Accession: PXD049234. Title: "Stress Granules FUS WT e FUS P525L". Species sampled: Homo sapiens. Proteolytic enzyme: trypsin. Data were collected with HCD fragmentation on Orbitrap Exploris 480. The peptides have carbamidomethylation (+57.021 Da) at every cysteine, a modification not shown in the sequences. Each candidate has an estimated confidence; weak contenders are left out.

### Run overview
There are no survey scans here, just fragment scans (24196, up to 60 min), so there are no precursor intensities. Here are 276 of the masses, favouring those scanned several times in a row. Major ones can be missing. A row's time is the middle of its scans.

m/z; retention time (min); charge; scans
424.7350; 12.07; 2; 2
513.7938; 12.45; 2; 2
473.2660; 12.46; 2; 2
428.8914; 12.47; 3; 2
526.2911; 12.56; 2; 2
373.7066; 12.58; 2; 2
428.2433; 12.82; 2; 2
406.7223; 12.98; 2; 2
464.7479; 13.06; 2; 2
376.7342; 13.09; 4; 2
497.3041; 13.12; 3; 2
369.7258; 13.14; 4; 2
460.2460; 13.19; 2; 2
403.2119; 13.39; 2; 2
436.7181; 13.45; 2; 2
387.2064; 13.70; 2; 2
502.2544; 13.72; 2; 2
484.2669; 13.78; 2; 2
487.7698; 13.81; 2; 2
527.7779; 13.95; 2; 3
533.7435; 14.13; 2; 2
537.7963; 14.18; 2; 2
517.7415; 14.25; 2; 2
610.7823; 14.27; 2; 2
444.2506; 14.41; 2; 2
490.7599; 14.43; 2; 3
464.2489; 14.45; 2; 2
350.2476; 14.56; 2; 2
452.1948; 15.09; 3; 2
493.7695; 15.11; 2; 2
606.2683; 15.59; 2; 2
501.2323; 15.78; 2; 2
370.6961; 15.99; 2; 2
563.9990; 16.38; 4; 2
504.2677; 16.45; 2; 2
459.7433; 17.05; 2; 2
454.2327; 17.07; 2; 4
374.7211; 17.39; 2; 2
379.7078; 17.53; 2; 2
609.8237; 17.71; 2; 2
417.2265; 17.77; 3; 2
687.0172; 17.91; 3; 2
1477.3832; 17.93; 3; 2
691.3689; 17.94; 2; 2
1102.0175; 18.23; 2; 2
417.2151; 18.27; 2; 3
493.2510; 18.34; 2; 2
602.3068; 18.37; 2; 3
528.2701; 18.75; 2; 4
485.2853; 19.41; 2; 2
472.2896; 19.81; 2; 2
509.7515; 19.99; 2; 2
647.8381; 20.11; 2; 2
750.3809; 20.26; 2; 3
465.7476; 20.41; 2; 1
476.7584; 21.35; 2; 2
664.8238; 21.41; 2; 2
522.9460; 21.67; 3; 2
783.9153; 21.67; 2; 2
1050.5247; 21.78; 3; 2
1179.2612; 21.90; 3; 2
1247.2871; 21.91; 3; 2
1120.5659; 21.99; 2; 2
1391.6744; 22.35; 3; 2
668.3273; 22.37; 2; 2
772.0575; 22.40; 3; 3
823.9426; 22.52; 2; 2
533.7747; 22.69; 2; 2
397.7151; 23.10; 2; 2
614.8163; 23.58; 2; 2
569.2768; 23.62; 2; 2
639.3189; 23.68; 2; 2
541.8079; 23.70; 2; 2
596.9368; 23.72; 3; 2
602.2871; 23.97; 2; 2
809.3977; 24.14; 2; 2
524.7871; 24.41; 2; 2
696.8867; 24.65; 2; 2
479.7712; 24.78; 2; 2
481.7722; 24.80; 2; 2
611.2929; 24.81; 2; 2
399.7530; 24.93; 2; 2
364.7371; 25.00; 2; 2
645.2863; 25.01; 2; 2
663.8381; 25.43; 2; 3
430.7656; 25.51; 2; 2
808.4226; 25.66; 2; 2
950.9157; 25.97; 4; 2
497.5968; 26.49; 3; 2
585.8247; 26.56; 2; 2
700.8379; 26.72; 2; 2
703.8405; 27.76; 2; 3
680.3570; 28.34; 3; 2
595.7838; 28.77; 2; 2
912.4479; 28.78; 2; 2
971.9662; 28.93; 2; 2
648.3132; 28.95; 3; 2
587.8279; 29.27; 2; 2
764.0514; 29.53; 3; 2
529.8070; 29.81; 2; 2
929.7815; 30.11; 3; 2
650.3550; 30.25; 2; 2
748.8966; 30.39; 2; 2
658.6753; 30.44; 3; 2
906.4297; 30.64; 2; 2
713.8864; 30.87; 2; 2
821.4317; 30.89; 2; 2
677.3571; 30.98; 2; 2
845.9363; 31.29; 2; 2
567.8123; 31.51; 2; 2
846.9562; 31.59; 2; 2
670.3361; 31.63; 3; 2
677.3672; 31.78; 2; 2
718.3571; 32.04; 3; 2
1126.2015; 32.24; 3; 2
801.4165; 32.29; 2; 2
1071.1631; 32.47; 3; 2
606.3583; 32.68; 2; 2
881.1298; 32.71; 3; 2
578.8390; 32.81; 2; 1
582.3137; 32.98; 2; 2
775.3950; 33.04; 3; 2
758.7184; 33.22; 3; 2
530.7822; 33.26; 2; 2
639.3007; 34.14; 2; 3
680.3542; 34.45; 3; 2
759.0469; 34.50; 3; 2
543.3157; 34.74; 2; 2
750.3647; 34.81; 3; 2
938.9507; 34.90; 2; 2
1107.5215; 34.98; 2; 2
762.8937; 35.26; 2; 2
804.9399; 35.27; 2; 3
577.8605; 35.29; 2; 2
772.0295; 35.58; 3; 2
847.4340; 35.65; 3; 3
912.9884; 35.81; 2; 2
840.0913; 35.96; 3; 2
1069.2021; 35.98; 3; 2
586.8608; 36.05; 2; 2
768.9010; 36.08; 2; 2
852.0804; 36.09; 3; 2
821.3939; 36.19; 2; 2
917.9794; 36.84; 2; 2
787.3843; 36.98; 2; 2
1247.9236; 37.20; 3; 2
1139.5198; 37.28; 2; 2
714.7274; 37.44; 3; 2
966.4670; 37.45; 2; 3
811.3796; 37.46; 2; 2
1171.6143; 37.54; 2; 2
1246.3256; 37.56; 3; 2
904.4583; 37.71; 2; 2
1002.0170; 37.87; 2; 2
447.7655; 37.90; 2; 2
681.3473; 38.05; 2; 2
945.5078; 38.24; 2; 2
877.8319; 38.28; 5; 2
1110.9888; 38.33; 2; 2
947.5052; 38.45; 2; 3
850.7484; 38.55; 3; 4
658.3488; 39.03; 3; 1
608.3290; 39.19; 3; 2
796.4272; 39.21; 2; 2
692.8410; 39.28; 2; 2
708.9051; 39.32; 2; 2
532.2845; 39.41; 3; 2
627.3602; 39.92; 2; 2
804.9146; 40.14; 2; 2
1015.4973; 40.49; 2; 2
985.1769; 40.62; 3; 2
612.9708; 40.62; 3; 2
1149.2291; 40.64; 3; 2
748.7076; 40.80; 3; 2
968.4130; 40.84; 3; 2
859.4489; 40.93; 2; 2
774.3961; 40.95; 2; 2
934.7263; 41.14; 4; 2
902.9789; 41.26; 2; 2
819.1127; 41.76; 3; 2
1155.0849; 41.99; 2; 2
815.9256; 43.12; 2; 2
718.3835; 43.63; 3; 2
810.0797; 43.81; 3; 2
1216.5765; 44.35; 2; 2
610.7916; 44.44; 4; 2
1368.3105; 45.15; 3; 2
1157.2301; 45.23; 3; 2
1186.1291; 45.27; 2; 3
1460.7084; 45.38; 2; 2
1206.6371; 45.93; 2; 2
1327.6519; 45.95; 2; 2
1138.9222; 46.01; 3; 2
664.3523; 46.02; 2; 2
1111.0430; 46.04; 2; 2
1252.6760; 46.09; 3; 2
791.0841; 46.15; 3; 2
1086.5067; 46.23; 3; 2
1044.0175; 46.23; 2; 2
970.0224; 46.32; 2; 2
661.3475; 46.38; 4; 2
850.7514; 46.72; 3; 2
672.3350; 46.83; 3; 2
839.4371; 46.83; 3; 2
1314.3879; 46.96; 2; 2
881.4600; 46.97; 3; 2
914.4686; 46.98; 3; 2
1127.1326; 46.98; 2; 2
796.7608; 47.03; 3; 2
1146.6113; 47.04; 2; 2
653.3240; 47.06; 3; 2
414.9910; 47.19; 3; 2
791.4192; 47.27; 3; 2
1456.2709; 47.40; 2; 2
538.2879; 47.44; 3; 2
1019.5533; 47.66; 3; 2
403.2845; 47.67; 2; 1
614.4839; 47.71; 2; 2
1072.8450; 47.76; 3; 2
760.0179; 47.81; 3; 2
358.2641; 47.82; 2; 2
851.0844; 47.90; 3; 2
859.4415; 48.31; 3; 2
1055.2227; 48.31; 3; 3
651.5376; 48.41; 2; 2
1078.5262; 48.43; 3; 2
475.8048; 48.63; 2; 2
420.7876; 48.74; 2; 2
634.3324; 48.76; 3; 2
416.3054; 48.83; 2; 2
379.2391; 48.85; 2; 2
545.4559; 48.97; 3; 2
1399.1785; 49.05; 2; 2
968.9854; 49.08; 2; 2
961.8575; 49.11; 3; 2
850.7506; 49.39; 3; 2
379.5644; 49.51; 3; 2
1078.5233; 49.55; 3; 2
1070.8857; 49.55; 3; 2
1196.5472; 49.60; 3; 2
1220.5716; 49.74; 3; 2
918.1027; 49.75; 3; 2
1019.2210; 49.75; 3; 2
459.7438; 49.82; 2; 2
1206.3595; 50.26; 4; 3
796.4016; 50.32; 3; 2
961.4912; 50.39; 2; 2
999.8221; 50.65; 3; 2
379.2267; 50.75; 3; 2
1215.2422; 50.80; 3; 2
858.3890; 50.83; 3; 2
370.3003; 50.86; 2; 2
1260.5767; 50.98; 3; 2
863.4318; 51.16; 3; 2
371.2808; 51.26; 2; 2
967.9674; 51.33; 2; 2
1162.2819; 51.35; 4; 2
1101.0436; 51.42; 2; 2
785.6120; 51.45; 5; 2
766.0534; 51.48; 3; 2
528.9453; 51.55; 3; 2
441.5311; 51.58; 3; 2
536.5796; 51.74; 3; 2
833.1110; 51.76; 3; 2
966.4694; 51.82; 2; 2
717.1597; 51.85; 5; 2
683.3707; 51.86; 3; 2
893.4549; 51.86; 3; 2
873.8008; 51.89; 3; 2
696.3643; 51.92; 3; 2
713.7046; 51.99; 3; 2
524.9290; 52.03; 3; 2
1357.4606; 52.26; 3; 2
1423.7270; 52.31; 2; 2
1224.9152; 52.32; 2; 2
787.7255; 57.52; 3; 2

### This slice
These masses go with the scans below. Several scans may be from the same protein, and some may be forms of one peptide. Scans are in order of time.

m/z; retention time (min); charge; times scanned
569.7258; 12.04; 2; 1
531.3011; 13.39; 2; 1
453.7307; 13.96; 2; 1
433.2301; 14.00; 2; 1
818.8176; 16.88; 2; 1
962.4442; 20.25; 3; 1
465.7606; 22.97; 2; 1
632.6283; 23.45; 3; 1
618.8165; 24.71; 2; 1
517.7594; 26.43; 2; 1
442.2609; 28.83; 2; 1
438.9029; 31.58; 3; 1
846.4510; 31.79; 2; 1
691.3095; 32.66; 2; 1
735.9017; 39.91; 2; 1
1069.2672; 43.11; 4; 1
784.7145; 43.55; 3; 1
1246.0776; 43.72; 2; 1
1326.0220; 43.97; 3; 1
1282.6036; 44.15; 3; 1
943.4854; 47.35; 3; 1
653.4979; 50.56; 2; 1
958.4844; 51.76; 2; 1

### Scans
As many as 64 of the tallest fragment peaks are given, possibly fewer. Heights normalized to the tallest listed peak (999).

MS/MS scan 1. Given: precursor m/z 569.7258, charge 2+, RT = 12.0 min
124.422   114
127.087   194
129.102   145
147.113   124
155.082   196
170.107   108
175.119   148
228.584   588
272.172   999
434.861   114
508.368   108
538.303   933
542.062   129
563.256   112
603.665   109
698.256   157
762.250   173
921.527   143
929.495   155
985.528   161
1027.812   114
Peak identities: no ion series assigned
Possible sequences: unknown

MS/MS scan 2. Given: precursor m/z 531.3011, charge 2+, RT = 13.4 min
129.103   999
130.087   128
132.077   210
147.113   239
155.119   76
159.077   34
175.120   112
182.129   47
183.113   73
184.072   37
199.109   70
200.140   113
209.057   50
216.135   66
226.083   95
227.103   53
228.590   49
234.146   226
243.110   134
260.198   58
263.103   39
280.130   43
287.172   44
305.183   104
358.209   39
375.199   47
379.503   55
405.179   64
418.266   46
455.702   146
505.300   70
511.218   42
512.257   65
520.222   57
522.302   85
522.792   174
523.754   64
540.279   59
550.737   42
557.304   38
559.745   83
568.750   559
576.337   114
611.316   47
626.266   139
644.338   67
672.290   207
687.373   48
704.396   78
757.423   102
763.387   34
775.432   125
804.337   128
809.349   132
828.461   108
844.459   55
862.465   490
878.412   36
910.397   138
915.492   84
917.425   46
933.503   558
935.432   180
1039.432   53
Peak identities: y1 +K at 147.113, y2 +S at 234.146, y3 +A at 305.183, y4 +L at 418.266, y5 +S at 505.300, y6 +A at 576.337, y7 +Q at 704.396, y8 +A at 775.432, y9 +S at 862.465, y10 +A at 933.503, b2 +KA at 200.140, b3 +S at 287.172, b4 +A at 358.209, b6 +QA at 557.304, b7 +S at 644.338, b8 +L at 757.423, b9 +A at 828.461, b10 +S at 915.492, y1-H2O at 129.103, y1-NH3 at 130.087, y2-H2O at 216.135, y7-NH3 at 687.373, y9-H2O at 844.459, b2-H2O at 182.129, b2-NH3 at 183.113, b6-NH3 at 540.279, p-H2O++ at 522.302, p-NH3++ at 522.792, int. AS at 159.077
Possible sequences:
#1 KASAQASLASK - 0.99
From: Pericentriolar material 1 protein (PCM1, Q15154)
Likely also present: NQVDPETHCHAER, charge 3, m/z 531.57; its peaks: y1 at 175.120, b2 at 243.110, y3 at 375.199, y4 at 512.257, y5 at 672.290, y6 at 809.349, y7 at 910.397

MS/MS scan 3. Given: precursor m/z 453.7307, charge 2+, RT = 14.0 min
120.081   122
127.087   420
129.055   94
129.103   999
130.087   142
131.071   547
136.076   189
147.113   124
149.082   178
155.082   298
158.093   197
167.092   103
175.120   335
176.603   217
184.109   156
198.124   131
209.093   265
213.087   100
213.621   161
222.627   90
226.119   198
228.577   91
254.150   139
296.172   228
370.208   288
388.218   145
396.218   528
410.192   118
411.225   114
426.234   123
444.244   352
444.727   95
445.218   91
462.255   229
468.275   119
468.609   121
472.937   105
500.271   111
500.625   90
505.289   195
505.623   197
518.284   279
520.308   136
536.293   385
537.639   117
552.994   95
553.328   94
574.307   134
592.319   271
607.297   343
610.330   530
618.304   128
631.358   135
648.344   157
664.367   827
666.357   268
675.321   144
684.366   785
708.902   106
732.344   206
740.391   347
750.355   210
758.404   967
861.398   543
Peak identities: y1 +R at 175.120, b6 at 675.321, b7 +G at 732.344, y1-NH3 at 158.093, b2-NH3 at 226.119, p-H2O++ at 444.727, p-NH3++ at 445.218, F immonium at 120.081
Possible sequences:
#1 KNNFGNGR - 0.90
From: Prokineticin-2 (PROK2, Q9HC23)

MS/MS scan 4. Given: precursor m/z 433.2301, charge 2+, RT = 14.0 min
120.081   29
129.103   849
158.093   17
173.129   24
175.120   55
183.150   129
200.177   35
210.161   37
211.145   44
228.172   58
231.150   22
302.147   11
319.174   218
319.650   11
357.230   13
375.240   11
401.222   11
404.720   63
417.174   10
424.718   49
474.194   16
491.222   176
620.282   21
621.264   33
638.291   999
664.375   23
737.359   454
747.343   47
Peak identities: y1 +R at 175.120, y3 +GS at 319.174, y5 +GD at 491.222, y6 +F at 638.291, y6++ at 319.650, y7 +V at 737.359, b2 +KV at 228.172, b3 +F at 375.240, y1-NH3 at 158.093, y3-NH3 at 302.147, y4-NH3 at 417.174, y5-NH3 at 474.194, y6-H2O at 620.282, y6-NH3 at 621.264, b2-H2O at 210.161, b2-NH3 at 211.145, b3-H2O at 357.230, a2 at 200.177, p-NH3++ at 424.718, F immonium at 120.081
Possible sequences:
#1 KVFGDGSR - 0.99
From: Alpha-internexin (INA, Q16352)

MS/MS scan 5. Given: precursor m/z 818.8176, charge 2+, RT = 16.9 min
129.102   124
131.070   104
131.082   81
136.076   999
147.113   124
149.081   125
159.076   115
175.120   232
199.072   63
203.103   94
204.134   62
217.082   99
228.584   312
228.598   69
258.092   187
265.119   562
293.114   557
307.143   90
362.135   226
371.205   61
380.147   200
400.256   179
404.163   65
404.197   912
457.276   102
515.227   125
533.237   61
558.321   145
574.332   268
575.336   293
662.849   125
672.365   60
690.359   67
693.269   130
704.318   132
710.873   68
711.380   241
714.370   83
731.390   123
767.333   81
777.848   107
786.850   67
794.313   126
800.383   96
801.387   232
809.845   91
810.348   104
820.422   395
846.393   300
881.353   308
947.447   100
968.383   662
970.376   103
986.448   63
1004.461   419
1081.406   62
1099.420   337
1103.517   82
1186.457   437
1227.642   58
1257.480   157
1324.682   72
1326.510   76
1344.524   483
Peak identities: y1 +K at 147.113, y2 +C at 307.143, y3 +P at 404.197, y4 +E at 533.237, y5 +C at 693.269, y6 +T at 794.313, y7 +S at 881.353, y8 +S at 968.383, y9 +M at 1099.420, y10 +S at 1186.457, y11 +A at 1257.480, y12 +S at 1344.524, b2 +YE at 293.114, b3 +S at 380.147, y1-H2O at 129.102, y4-H2O at 515.227, y9-H2O at 1081.406, y12-H2O at 1326.510, b3-H2O at 362.135, a2 at 265.119, int. SA-CO at 131.082, int. SA at 159.076, int. ES-H2O at 199.072, int. ES at 217.082, int. PC at 258.092, Y immonium at 136.076
Possible sequences:
#1 YESASMSSTCEPCK - 0.99
From: Pericentriolar material 1 protein (PCM1, Q15154)

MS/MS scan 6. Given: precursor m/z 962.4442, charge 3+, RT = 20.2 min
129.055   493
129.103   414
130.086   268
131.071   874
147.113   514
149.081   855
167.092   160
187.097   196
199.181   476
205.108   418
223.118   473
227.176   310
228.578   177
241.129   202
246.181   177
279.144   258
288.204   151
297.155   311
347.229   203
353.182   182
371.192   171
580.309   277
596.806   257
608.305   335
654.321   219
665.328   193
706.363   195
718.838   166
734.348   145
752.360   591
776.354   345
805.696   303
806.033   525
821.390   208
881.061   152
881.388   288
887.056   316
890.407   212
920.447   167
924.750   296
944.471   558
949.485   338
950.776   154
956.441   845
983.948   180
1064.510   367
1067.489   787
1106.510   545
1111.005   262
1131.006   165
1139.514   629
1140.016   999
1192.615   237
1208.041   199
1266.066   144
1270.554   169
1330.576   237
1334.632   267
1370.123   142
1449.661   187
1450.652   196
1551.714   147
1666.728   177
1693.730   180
Peak identities: y1 +K at 147.113, y2 +V at 246.181, y3 +T at 347.229, y6 +ETE at 706.363, y7 +D at 821.390, y8 +K at 949.485, y9 +D at 1064.510, y10 +K at 1192.615, y10++ at 596.806, y11++ +D at 654.321, y12++ +E at 718.838, y13 +D at 1551.714, y13++ at 776.354, y14 +D at 1666.728, y15++ +I at 890.407, y19++ at 1067.489, y20++ +S at 1111.005, y21++ +G at 1139.514, y22++ +H at 1208.041, y24+++ +ED at 887.056, y25+++ +L at 924.750, b2 +IL at 227.176, b5 +EDH at 608.305, b6 +G at 665.328, b7 +S at 752.360, b9 +PA at 920.447, b11 +GE at 1106.510, b13 +ID at 1334.632, b14 +D at 1449.661, b16 +ED at 1693.730, b25++ at 1370.123, y1-H2O at 129.103, y1-NH3 at 130.086, y21-NH3++ at 1131.006, b7-H2O at 734.348, a2 at 199.181, a5 at 580.309, p-H2O+++ at 956.441, int. AGEI at 371.192, y21++ isotope at 1140.016
Possible sequences:
#1 ILEDHGSPAGEIDDEDKDKDETETVK - 0.99
From: Pericentriolar material 1 protein (PCM1, Q15154)

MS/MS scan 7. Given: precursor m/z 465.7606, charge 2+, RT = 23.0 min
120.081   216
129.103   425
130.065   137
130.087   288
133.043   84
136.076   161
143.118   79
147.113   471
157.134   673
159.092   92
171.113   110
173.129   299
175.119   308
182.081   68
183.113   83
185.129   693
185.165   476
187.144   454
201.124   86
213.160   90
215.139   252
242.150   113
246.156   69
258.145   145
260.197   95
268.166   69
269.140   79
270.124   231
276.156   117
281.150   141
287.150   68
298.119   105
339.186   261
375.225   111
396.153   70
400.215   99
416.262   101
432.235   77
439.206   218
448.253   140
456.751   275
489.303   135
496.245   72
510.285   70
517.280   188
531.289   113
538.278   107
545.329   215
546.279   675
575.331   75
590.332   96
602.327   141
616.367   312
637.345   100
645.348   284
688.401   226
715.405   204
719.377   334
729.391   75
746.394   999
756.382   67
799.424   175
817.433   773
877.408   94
Peak identities: y1 +R at 175.119, y2 +A at 246.156, y3 +W at 432.235, y4 +N at 546.279, y5 +V at 645.348, y6 +T at 746.394, y7 +A at 817.433, b2 +LA at 185.129, y7-H2O at 799.424, y7-H2O++ at 400.215, b3-H2O at 268.166, a2 at 157.134, W immonium at 159.092
Possible sequences:
#1 LATVNWAR - 0.99
From: Zinc finger protein-like 1 (ZFPL1, O95159)

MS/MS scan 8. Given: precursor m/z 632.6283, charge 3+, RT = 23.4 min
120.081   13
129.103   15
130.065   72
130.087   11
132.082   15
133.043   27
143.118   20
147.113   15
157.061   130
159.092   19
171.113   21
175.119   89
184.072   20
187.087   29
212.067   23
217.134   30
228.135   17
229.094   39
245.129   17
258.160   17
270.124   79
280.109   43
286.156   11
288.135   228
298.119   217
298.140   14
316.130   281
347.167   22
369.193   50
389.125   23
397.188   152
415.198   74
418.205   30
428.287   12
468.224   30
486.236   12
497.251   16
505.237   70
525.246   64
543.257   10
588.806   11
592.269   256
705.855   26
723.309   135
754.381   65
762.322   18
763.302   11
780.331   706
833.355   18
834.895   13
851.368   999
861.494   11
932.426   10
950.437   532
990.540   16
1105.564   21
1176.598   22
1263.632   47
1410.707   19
Peak identities: y1 +K at 147.113, y4 +PLA at 428.287, y7 +NYR at 861.494, y8 +E at 990.540, y9 +D at 1105.564, y10 +A at 1176.598, y10++ at 588.806, y11 +S at 1263.632, y12 +F at 1410.707, y12++ at 705.855, y13++ +P at 754.381, b2 +NN at 229.094, b3 +C at 389.125, y1-H2O at 129.103, y1-NH3 at 130.087, b2-NH3 at 212.067, F immonium at 120.081, C(cam) immonium at 133.043
Possible sequences:
#1 NNCPFSADENYRPLAK - 0.90
From: Pericentriolar material 1 protein (PCM1, Q15154)

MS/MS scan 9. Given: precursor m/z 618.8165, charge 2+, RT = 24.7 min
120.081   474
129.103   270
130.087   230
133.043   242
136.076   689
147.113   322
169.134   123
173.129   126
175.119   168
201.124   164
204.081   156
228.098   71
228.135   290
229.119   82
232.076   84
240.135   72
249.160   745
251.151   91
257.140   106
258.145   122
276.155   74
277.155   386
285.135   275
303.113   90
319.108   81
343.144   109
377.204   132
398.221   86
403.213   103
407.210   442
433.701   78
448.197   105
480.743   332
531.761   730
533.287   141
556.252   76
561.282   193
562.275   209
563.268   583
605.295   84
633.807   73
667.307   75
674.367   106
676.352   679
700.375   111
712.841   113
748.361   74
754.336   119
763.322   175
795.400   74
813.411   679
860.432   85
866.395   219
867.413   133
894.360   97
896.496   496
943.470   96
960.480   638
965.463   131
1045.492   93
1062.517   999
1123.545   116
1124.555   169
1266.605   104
Peak identities: y1 +K at 147.113, y2 +E at 276.155, y3 +T at 377.204, y5 +GE at 563.268, y6 +I at 676.352, y7 +H at 813.411, y7++ at 407.210, y8 +F at 960.480, y8++ at 480.743, y9 +Y at 1123.545, y9++ at 562.275, b2 +LY at 277.155, b4 +FH at 561.282, b5 +I at 674.367, b7 +GE at 860.432, y1-H2O at 129.103, y1-NH3 at 130.087, y2-H2O at 258.145, y7-H2O at 795.400, b8-H2O at 943.470, a2 at 249.160, a4 at 533.287, int. HI at 251.151, int. FH-CO at 257.140, int. FH at 285.135, int. FHI at 398.221, int. YFH at 448.197, F immonium at 120.081, Y immonium at 136.076
Possible sequences:
#1 LYFHIGETEK - 0.99
From: Transmembrane emp24 domain-containing protein 9 (TMED9, Q9BVK6) (or a close relative)

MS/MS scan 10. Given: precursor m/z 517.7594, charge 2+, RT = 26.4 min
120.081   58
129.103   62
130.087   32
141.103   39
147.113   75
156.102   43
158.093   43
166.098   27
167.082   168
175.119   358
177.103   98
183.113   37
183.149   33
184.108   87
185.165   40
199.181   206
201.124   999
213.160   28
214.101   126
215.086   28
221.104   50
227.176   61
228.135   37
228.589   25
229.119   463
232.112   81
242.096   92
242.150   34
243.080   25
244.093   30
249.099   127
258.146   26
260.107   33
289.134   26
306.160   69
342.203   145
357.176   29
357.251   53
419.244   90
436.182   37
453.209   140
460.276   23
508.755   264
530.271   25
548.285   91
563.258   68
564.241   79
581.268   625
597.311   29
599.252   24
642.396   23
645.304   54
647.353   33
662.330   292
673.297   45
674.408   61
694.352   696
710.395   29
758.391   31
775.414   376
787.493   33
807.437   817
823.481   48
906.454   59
Peak identities: y1 +R at 175.119, y2 +M at 306.160, y3 +L at 419.244, y4 +E at 548.285, y5 +N at 662.330, y6 +L at 775.414, y7 +M at 906.454, b2 +QM at 260.107, y1-NH3 at 158.093, y2-NH3 at 289.134, y4-H2O at 530.271, y5-NH3 at 645.304, y6-NH3 at 758.391, b2-H2O at 242.096, b2-NH3 at 243.080, b5-NH3 at 599.252, a2 at 232.112, p-H2O++ at 508.755, int. LNE at 357.176
Possible sequences:
#1 QMLNELMR - 0.99
From: Pericentriolar material 1 protein (PCM1, Q15154)

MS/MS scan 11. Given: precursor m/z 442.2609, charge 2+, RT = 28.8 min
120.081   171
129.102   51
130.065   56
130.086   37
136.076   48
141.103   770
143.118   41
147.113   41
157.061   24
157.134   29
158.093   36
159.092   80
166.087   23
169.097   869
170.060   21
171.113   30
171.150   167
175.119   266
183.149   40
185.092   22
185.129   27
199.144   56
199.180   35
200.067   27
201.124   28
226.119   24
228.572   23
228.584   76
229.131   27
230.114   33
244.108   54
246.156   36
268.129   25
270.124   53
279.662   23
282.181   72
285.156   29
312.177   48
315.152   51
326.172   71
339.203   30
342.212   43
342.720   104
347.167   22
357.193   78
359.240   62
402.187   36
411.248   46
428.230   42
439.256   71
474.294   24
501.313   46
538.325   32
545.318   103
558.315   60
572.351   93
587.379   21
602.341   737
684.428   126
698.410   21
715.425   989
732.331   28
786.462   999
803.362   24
Peak identities: y1 +R at 175.119, y2 +A at 246.156, y3 +L at 359.240, y4 +W at 545.318, y5 +G at 602.341, y6 +L at 715.425, y7 +A at 786.462, b2 +PA at 169.097, b3 +L at 282.181, b4 +G at 339.203, y1-NH3 at 158.093, y2-NH3 at 229.131, y3-NH3 at 342.212, a2 at 141.103, int. LG-CO at 143.118, int. AL-CO at 157.134, int. LG at 171.113, int. AL at 185.129, int. GW at 244.108, int. LGW at 357.193, int. ALGW at 428.230, W immonium at 159.092
Possible sequences:
#1 PALGWLAR - 0.99
From: Zinc finger protein-like 1 (ZFPL1, O95159)

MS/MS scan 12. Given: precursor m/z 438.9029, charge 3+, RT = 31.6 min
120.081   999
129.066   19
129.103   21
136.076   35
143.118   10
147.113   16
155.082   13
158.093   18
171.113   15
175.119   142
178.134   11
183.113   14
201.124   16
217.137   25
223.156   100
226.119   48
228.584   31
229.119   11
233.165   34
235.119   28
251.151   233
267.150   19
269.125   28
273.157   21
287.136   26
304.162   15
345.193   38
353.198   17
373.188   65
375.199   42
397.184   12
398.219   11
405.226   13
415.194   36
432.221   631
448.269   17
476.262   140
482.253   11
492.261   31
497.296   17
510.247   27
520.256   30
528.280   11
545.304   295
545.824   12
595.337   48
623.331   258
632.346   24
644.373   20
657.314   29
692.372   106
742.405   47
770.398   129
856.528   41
Peak identities: y1 +R at 175.119, y2 +E at 304.162, y3 +A at 375.199, y4 +G at 432.221, y5 +L at 545.304, y5++ at 273.157, y6 +F at 692.372, b2 +HL at 251.151, b4 +PG at 405.226, b5 +A at 476.262, b6 +F at 623.331, b7 +F at 770.398, y1-NH3 at 158.093, y2-NH3 at 287.136, y4-NH3 at 415.194, y5-NH3 at 528.280, a2 at 223.156, a5 at 448.269, a6 at 595.337, a7 at 742.405, int. GA at 129.066, int. LG-CO at 143.118, int. PG at 155.082, int. LG at 171.113, int. PGA at 226.119, int. PGAF at 373.188, int. PGAFF at 520.256, F immonium at 120.081
Possible sequences:
#1 HLPGAFFLGAER - 0.99
From: Zinc finger CCHC domain-containing protein 3 (ZCCHC3, Q9NUD5)

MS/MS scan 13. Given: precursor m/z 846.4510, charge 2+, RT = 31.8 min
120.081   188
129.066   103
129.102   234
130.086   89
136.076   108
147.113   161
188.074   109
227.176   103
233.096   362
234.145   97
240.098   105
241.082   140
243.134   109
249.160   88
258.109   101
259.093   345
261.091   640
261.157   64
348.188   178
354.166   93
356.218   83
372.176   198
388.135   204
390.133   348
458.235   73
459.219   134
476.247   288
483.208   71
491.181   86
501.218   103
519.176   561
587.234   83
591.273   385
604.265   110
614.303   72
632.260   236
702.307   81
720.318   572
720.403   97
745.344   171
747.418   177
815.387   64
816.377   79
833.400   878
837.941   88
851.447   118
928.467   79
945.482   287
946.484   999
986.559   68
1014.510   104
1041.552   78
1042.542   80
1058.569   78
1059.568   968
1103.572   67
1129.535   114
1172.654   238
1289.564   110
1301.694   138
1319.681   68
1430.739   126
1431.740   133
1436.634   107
Peak identities: y1 +K at 147.113, y2 +N at 261.157, y4 +NT at 476.247, y8 at 945.482, y9 +L at 1058.569, y11 +NF at 1319.681, b6 at 747.418, b9 +PMQ at 1103.572, b12 +INT at 1431.740, y1-H2O at 129.102, y1-NH3 at 130.086, y4-H2O at 458.235, y4-NH3 at 459.219, p-NH3++ at 837.941, F immonium at 120.081
Possible sequences:
#1 KPFNFLPMQINTNK - 0.99
From: Pericentriolar material 1 protein (PCM1, Q15154)
Likely also present: MEEEILLLEDQNSK, charge 2, m/z 845.91; its peaks: y2 at 234.145, b2 at 261.091, y3 at 348.188, b3 at 390.133, b4 at 519.176, y5 at 591.273, b5 at 632.260, y6 at 720.318, b6 at 745.344, y7 at 833.400, y8 at 946.484, y9 at 1059.568, y10 at 1172.654, y11 at 1301.694, y12 at 1430.739

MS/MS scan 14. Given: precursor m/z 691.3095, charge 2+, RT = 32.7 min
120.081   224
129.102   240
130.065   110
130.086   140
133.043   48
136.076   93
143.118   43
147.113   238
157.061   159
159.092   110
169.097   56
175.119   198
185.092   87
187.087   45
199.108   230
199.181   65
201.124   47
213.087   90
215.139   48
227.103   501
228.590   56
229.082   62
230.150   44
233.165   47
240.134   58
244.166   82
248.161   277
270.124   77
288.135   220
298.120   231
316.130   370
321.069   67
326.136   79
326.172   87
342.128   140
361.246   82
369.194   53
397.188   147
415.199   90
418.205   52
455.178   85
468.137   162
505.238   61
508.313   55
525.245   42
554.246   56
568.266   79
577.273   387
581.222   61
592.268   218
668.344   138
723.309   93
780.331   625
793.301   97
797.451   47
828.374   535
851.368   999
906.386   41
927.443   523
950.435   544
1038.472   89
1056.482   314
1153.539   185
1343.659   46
Peak identities: y1 +K at 147.113, y2 +T at 248.161, y3 +I at 361.246, y4 +F at 508.313, y5 +C at 668.344, y6 +C at 828.374, y7 +V at 927.443, y8 +E at 1056.482, y9 +P at 1153.539, y9++ at 577.273, b2 +[Acetyl]-AD at 229.082, b3 +P at 326.136, b4 +E at 455.178, b5 +V at 554.246, y1-H2O at 129.102, y1-NH3 at 130.086, y2-H2O at 230.150, y8-H2O at 1038.472, y9-H2O++ at 568.266, int. PEV at 326.172, int. DPE at 342.128, int. CCF at 468.137, int. CCFI at 581.222, int. PEVCCF at 793.301, F immonium at 120.081, C(cam) immonium at 133.043
Possible sequences:
#1 [Acetyl]-ADPEVCCFITK - 0.99
From: Zinc finger CCCH-type antiviral protein 1 (ZC3HAV1, Q7Z2W4)

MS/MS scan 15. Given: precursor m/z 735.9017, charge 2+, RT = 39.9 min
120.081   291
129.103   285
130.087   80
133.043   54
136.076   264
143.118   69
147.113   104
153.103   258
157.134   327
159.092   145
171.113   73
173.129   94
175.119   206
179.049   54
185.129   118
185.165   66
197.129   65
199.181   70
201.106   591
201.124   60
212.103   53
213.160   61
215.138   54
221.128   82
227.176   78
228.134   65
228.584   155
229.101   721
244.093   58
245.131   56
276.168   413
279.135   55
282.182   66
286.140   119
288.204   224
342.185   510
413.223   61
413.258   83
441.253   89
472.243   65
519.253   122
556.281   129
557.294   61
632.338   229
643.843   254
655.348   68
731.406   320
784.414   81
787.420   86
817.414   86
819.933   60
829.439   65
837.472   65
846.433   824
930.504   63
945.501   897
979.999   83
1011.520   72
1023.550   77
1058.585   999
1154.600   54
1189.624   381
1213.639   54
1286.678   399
Peak identities: y1 +R at 175.119, y2 +T at 276.168, y4 +QD at 519.253, y5 +L at 632.338, y6 +V at 731.406, y7 +D at 846.433, y8 +V at 945.501, y9 +L at 1058.585, y10 +M at 1189.624, y11 +P at 1286.678, y11++ at 643.843, b2 +AI at 185.129, b3 +P at 282.182, b4 +M at 413.223, a2 at 157.134, int. LV-CO at 185.165, int. PM-CO at 201.106, int. LV at 213.160, int. PM at 229.101, int. QD at 244.093, int. ML at 245.131, int. IPM at 342.185, int. PMLV at 441.253, int. PMLVD at 556.281, int. PMLVDV at 655.348
Possible sequences:
#1 AIPMLVDVLQDTR - 0.99
From: Deoxyhypusine hydroxylase (DOHH, Q9BU89)

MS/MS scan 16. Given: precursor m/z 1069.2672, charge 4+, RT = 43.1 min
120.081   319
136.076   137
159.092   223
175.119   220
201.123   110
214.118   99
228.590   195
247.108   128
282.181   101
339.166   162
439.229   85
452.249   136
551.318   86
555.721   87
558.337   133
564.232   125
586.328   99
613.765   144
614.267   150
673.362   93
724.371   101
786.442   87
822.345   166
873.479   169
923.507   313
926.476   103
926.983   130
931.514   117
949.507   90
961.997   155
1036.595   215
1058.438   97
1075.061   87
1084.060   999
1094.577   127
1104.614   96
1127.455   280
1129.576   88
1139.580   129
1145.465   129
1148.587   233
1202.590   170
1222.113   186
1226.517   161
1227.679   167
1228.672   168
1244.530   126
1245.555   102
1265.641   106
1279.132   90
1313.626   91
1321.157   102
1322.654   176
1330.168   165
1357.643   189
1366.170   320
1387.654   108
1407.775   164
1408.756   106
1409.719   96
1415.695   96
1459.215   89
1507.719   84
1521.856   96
Peak identities: y1 +R at 175.119, y5 at 558.337, y6 +D at 673.362, y7 +L at 786.442, y8 +H at 923.507, y9 +I at 1036.595, y13 at 1407.775, y17++ at 926.476, y18++ +A at 961.997, y20++ +PF at 1084.060, y21++ +E at 1148.587, y22++ +F at 1222.113, y23++ +N at 1279.132, y24++ +S at 1322.654, y25++ +S at 1366.170, y26++ +V at 1415.695, y27++ +S at 1459.215, y39+++ at 1387.654, b2 +IS at 201.123, b10 at 1058.438, b11 +S at 1145.465, b12 +V at 1244.530, b13 +L at 1357.643, y20-H2O++ at 1075.061, y21-H2O++ at 1139.580, y24-H2O++ at 1313.626, b11-H2O at 1127.455, b12-H2O at 1226.517, F immonium at 120.081, y17++ isotope at 926.983
Possible sequences:
#1 ISEQNDADNASVLSVSSNFEPFATDDLGNTVIHLDQALAR - 0.99
From: Pericentriolar material 1 protein (PCM1, Q15154)

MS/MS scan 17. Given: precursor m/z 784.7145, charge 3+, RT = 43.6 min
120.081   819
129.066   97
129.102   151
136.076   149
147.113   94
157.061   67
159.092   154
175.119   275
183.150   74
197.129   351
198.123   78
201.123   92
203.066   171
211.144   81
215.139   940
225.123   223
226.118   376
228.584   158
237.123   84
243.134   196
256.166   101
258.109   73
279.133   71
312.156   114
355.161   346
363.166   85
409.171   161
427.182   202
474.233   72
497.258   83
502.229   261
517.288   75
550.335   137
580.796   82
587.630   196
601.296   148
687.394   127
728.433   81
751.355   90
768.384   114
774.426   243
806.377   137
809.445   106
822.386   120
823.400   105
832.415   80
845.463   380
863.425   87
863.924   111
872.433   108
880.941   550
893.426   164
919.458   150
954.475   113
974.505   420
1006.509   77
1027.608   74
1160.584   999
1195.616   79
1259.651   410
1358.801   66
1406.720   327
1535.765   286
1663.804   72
Peak identities: y1 +R at 175.119, y4 +YLV at 550.335, y5 +H at 687.394, y6 +S at 774.426, y7 +A at 845.463, y8 +E at 974.505, y9 +W at 1160.584, y9++ at 580.796, y10 +V at 1259.651, y11 +F at 1406.720, y12 +E at 1535.765, y12++ at 768.384, y13++ +Q at 832.415, y14++ +P at 880.941, y15++ +F at 954.475, b2 +EL at 243.134, y14-NH3++ at 872.433, b2-H2O at 225.123, b3-H2O at 312.156, b4-H2O at 427.182, a2 at 215.139, int. PQ-CO at 198.123, int. LS at 201.123, int. SD at 203.066, int. PQ at 226.118, int. QE at 258.109, int. PQE at 355.161, int. FPQE at 502.229, int. PQEFV at 601.296, F immonium at 120.081, Y immonium at 136.076, W immonium at 159.092
Possible sequences:
#1 ELSDFPQEFVWEASHYLVR - 0.99
From: DNA-directed RNA polymerase, mitochondrial (POLRMT, O00411)

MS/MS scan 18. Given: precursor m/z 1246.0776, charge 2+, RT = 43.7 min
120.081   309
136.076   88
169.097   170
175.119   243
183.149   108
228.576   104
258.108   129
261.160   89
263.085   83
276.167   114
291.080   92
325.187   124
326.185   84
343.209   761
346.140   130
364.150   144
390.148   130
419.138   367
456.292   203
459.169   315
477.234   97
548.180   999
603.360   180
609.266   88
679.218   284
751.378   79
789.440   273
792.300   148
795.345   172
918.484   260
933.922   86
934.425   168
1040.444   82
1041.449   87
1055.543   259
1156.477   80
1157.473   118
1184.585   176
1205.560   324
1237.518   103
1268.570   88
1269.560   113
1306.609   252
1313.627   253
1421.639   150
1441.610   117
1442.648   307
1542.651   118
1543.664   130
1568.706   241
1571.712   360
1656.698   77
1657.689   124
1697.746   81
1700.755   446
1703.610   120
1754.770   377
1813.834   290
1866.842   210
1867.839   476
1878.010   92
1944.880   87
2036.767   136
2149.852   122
Peak identities: y1 +R at 175.119, y5 at 609.266, y6 +W at 795.345, y10 at 1205.560, y11 +T at 1306.609, y12 +D at 1421.639, y13 +F at 1568.706, y14 +E at 1697.746, y15 +G at 1754.770, y16 +L at 1867.839, y16++ at 934.425, b3 +FSE at 364.150, b4 +I at 477.234, b3-H2O at 346.140, F immonium at 120.081
Possible sequences:
#1 FSEIFLGEFDTPEAIWSSEMR - 0.99
From: DnaJ homolog subfamily C member 13 (DNAJC13, O75165)

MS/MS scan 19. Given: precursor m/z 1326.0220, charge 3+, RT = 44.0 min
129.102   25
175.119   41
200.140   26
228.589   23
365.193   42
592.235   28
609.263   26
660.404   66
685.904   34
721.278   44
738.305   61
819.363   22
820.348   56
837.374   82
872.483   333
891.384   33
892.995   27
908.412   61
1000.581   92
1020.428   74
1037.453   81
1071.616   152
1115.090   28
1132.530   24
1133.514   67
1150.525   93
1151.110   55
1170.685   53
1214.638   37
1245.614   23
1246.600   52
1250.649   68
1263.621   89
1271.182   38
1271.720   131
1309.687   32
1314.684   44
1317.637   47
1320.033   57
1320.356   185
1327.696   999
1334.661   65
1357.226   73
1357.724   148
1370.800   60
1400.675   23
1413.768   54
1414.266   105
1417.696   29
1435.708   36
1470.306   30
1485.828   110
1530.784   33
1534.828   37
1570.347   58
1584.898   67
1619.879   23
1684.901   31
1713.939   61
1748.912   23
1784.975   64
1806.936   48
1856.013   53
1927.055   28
Peak identities: y1 +R at 175.119, y6 at 660.404, y8 +PD at 872.483, y9 +K at 1000.581, y10 +A at 1071.616, y11 +V at 1170.685, y13 +VT at 1370.800, y13++ at 685.904, y14 +D at 1485.828, y15 +V at 1584.898, y16 +E at 1713.939, y17 +A at 1784.975, y17++ at 892.995, y18 +A at 1856.013, y19 +A at 1927.055, y22++ +SSQ at 1115.090, y24++ +QA at 1214.638, y25++ +L at 1271.182, y27++ +AT at 1357.226, y28++ +L at 1413.768, y29++ +L at 1470.306, y30++ +E at 1534.828, y31++ +A at 1570.347, y32++ +V at 1619.879, y34++ +EE at 1748.912, b3 +QVH at 365.193, b5 +DE at 609.263, b6 +E at 738.305, b7 +V at 837.374, b8 +A at 908.412, b9 +E at 1037.453, b11 +LL at 1263.621, b12 +A at 1334.661, b13 +T at 1435.708, b5-NH3 at 592.235, b6-NH3 at 721.278, b7-H2O at 819.363, b7-NH3 at 820.348, b8-NH3 at 891.384, b9-NH3 at 1020.428, b10-H2O at 1132.530, b10-NH3 at 1133.514, b11-H2O at 1245.614, b11-NH3 at 1246.600, b12-NH3 at 1317.637, b13-H2O at 1417.696, b14-H2O at 1530.784, a2 at 200.140, p-NH3+++ at 1320.356, y27++ isotope at 1357.724, y28++ isotope at 1414.266
Possible sequences:
#1 QVHDEEVAELLATLQASSQAAAEVDVTVAKPDLTSALR - 0.99
From: Alpha-internexin (INA, Q16352)

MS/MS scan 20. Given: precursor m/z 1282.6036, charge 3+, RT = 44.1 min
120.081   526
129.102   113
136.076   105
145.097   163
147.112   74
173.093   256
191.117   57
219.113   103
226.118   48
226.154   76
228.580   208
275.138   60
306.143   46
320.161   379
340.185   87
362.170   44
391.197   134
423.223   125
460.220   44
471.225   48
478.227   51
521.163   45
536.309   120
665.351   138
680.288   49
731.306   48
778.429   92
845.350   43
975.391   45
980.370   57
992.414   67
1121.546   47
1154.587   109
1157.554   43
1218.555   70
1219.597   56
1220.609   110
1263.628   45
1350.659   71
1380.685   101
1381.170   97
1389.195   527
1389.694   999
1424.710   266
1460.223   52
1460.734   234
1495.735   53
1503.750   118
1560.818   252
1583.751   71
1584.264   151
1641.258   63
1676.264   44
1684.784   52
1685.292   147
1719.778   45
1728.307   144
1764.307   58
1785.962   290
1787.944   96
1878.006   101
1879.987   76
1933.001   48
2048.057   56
Peak identities: y1 +K at 147.112, y3 +FE at 423.223, y4 +L at 536.309, y5 +E at 665.351, y6 +L at 778.429, y10 at 1263.628, y11 +S at 1350.659, y13 +PL at 1560.818, y15 +PK at 1785.962, y16 +F at 1933.001, y20++ at 1219.597, y23++ +PLE at 1389.195, y24++ +A at 1424.710, y25++ +A at 1460.223, y26++ +S at 1503.750, y27++ +C at 1583.751, y28++ +D at 1641.258, y29++ +S at 1684.784, y30++ +S at 1728.307, b2 +TA at 173.093, b3 +F at 320.161, b4 +A at 391.197, b5 +S at 478.227, b7 +SD at 680.288, y1-H2O at 129.102, y23-NH3++ at 1380.685, y29-NH3++ at 1676.264, y30-NH3++ at 1719.778, b5-H2O at 460.220, b10-H2O at 980.370, a2 at 145.097, int. AF-CO at 191.117, int. AF at 219.113, int. PK at 226.154, int. FAS at 306.143, int. PLE at 340.185, int. PLEM at 471.225, int. PLEMME at 731.306, F immonium at 120.081, y23++ isotope at 1389.694, y27++ isotope at 1584.264, y29++ isotope at 1685.292
Possible sequences:
#1 TAFASSDCSAAPLEMMENFPKPLSENELLELFEK - 0.99
From: Protein diaphanous homolog 3 (DIAPH3, Q9NSV4)

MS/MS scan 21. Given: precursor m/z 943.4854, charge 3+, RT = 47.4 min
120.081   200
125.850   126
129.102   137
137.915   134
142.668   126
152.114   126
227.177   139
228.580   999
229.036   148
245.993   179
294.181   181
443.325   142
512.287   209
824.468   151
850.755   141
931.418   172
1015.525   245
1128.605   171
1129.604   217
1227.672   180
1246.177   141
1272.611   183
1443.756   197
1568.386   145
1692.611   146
Peak identities: y2 +FK at 294.181, y4 +AF at 512.287, y8 at 1015.525, y9 +L at 1128.605, y10 +V at 1227.672, y12 +SE at 1443.756, b8 at 931.418, b11 +LVE at 1272.611, y1-H2O at 129.102, F immonium at 120.081, y9 isotope at 1129.604
Possible sequences:
#1 LKDCGEDLLVEISEVLFNELAFFK - 0.90
From: Pericentriolar material 1 protein (PCM1, Q15154)

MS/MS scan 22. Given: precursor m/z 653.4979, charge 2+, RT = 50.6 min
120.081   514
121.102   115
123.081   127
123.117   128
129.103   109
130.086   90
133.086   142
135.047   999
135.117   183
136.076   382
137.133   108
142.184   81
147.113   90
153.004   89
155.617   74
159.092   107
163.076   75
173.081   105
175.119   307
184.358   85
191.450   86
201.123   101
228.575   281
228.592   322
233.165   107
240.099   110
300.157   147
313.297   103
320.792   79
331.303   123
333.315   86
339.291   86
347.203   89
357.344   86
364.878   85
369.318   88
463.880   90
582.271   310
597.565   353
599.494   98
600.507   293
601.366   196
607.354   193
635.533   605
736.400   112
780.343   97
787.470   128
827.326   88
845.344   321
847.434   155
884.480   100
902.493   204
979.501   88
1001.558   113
Peak identities: no ion series assigned
Possible sequences: no peptide assigned

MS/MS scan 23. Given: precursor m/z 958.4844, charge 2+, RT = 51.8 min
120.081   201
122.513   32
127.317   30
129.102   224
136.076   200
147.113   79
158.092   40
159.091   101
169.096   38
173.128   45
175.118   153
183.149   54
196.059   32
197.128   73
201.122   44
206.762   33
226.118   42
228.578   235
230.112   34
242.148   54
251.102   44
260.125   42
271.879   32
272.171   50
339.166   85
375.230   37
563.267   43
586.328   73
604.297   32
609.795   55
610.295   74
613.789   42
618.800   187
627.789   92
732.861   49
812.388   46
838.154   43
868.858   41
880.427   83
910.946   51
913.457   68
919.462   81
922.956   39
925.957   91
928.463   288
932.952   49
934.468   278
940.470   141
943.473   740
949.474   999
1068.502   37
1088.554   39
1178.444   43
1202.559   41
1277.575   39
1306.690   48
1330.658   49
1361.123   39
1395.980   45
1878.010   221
Peak identities: no ion series assigned
Possible sequences: unknown

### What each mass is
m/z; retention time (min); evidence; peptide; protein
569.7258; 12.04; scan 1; unlabelled; -
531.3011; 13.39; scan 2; KASAQASLASK; PCM1
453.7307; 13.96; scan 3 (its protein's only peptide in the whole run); KNNFGNGR; PROK2 (rests on one peptide)
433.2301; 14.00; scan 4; KVFGDGSR; INA
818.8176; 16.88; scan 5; YESASMSSTCEPCK; PCM1
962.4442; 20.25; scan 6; ILEDHGSPAGEIDDEDKDKDETETVK; PCM1
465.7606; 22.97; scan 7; LATVNWAR; ZFPL1
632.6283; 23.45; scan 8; NNCPFSADENYRPLAK; PCM1
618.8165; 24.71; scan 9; LYFHIGETEK; TMED9 (or a close relative)
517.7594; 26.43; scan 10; QMLNELMR; PCM1
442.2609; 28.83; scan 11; PALGWLAR; ZFPL1
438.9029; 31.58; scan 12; HLPGAFFLGAER; ZCCHC3
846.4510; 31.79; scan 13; KPFNFLPMQINTNK; PCM1
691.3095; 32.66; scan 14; [Acetyl]-ADPEVCCFITK; ZC3HAV1
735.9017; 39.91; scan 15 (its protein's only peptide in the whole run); AIPMLVDVLQDTR; DOHH (rests on one peptide)
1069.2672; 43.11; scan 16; ISEQNDADNASVLSVSSNFEPFATDDLGNTVIHLDQALAR; PCM1
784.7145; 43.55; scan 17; ELSDFPQEFVWEASHYLVR; POLRMT
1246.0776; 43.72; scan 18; FSEIFLGEFDTPEAIWSSEMR; DNAJC13
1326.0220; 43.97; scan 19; QVHDEEVAELLATLQASSQAAAEVDVTVAKPDLTSALR; INA
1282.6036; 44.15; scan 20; TAFASSDCSAAPLEMMENFPKPLSENELLELFEK; DIAPH3
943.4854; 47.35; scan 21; LKDCGEDLLVEISEVLFNELAFFK; PCM1
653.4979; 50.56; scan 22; unlabelled; -
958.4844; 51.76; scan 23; unlabelled; -

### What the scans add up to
- Scans 2, 5, 6, 8, 10, 13, 16 and 21: 8 peptides of Pericentriolar material 1 protein (PCM1, Q15154). These scans cover residues 139-152, 955-970, 1077-1084, 1281-1291, 1316-1329, 1484-1523, 1665-1688 and 1724-1749 of its 2024 residues.
- Scans 4 and 19: 2 peptides of Alpha-internexin (INA, Q16352). These scans cover residues 17-24 and 229-266 of its 499 residues.
- Scans 7 and 11: 2 peptides of Zinc finger protein-like 1 (ZFPL1, O95159). These scans cover residues 122-129 and 239-246 of its 310 residues.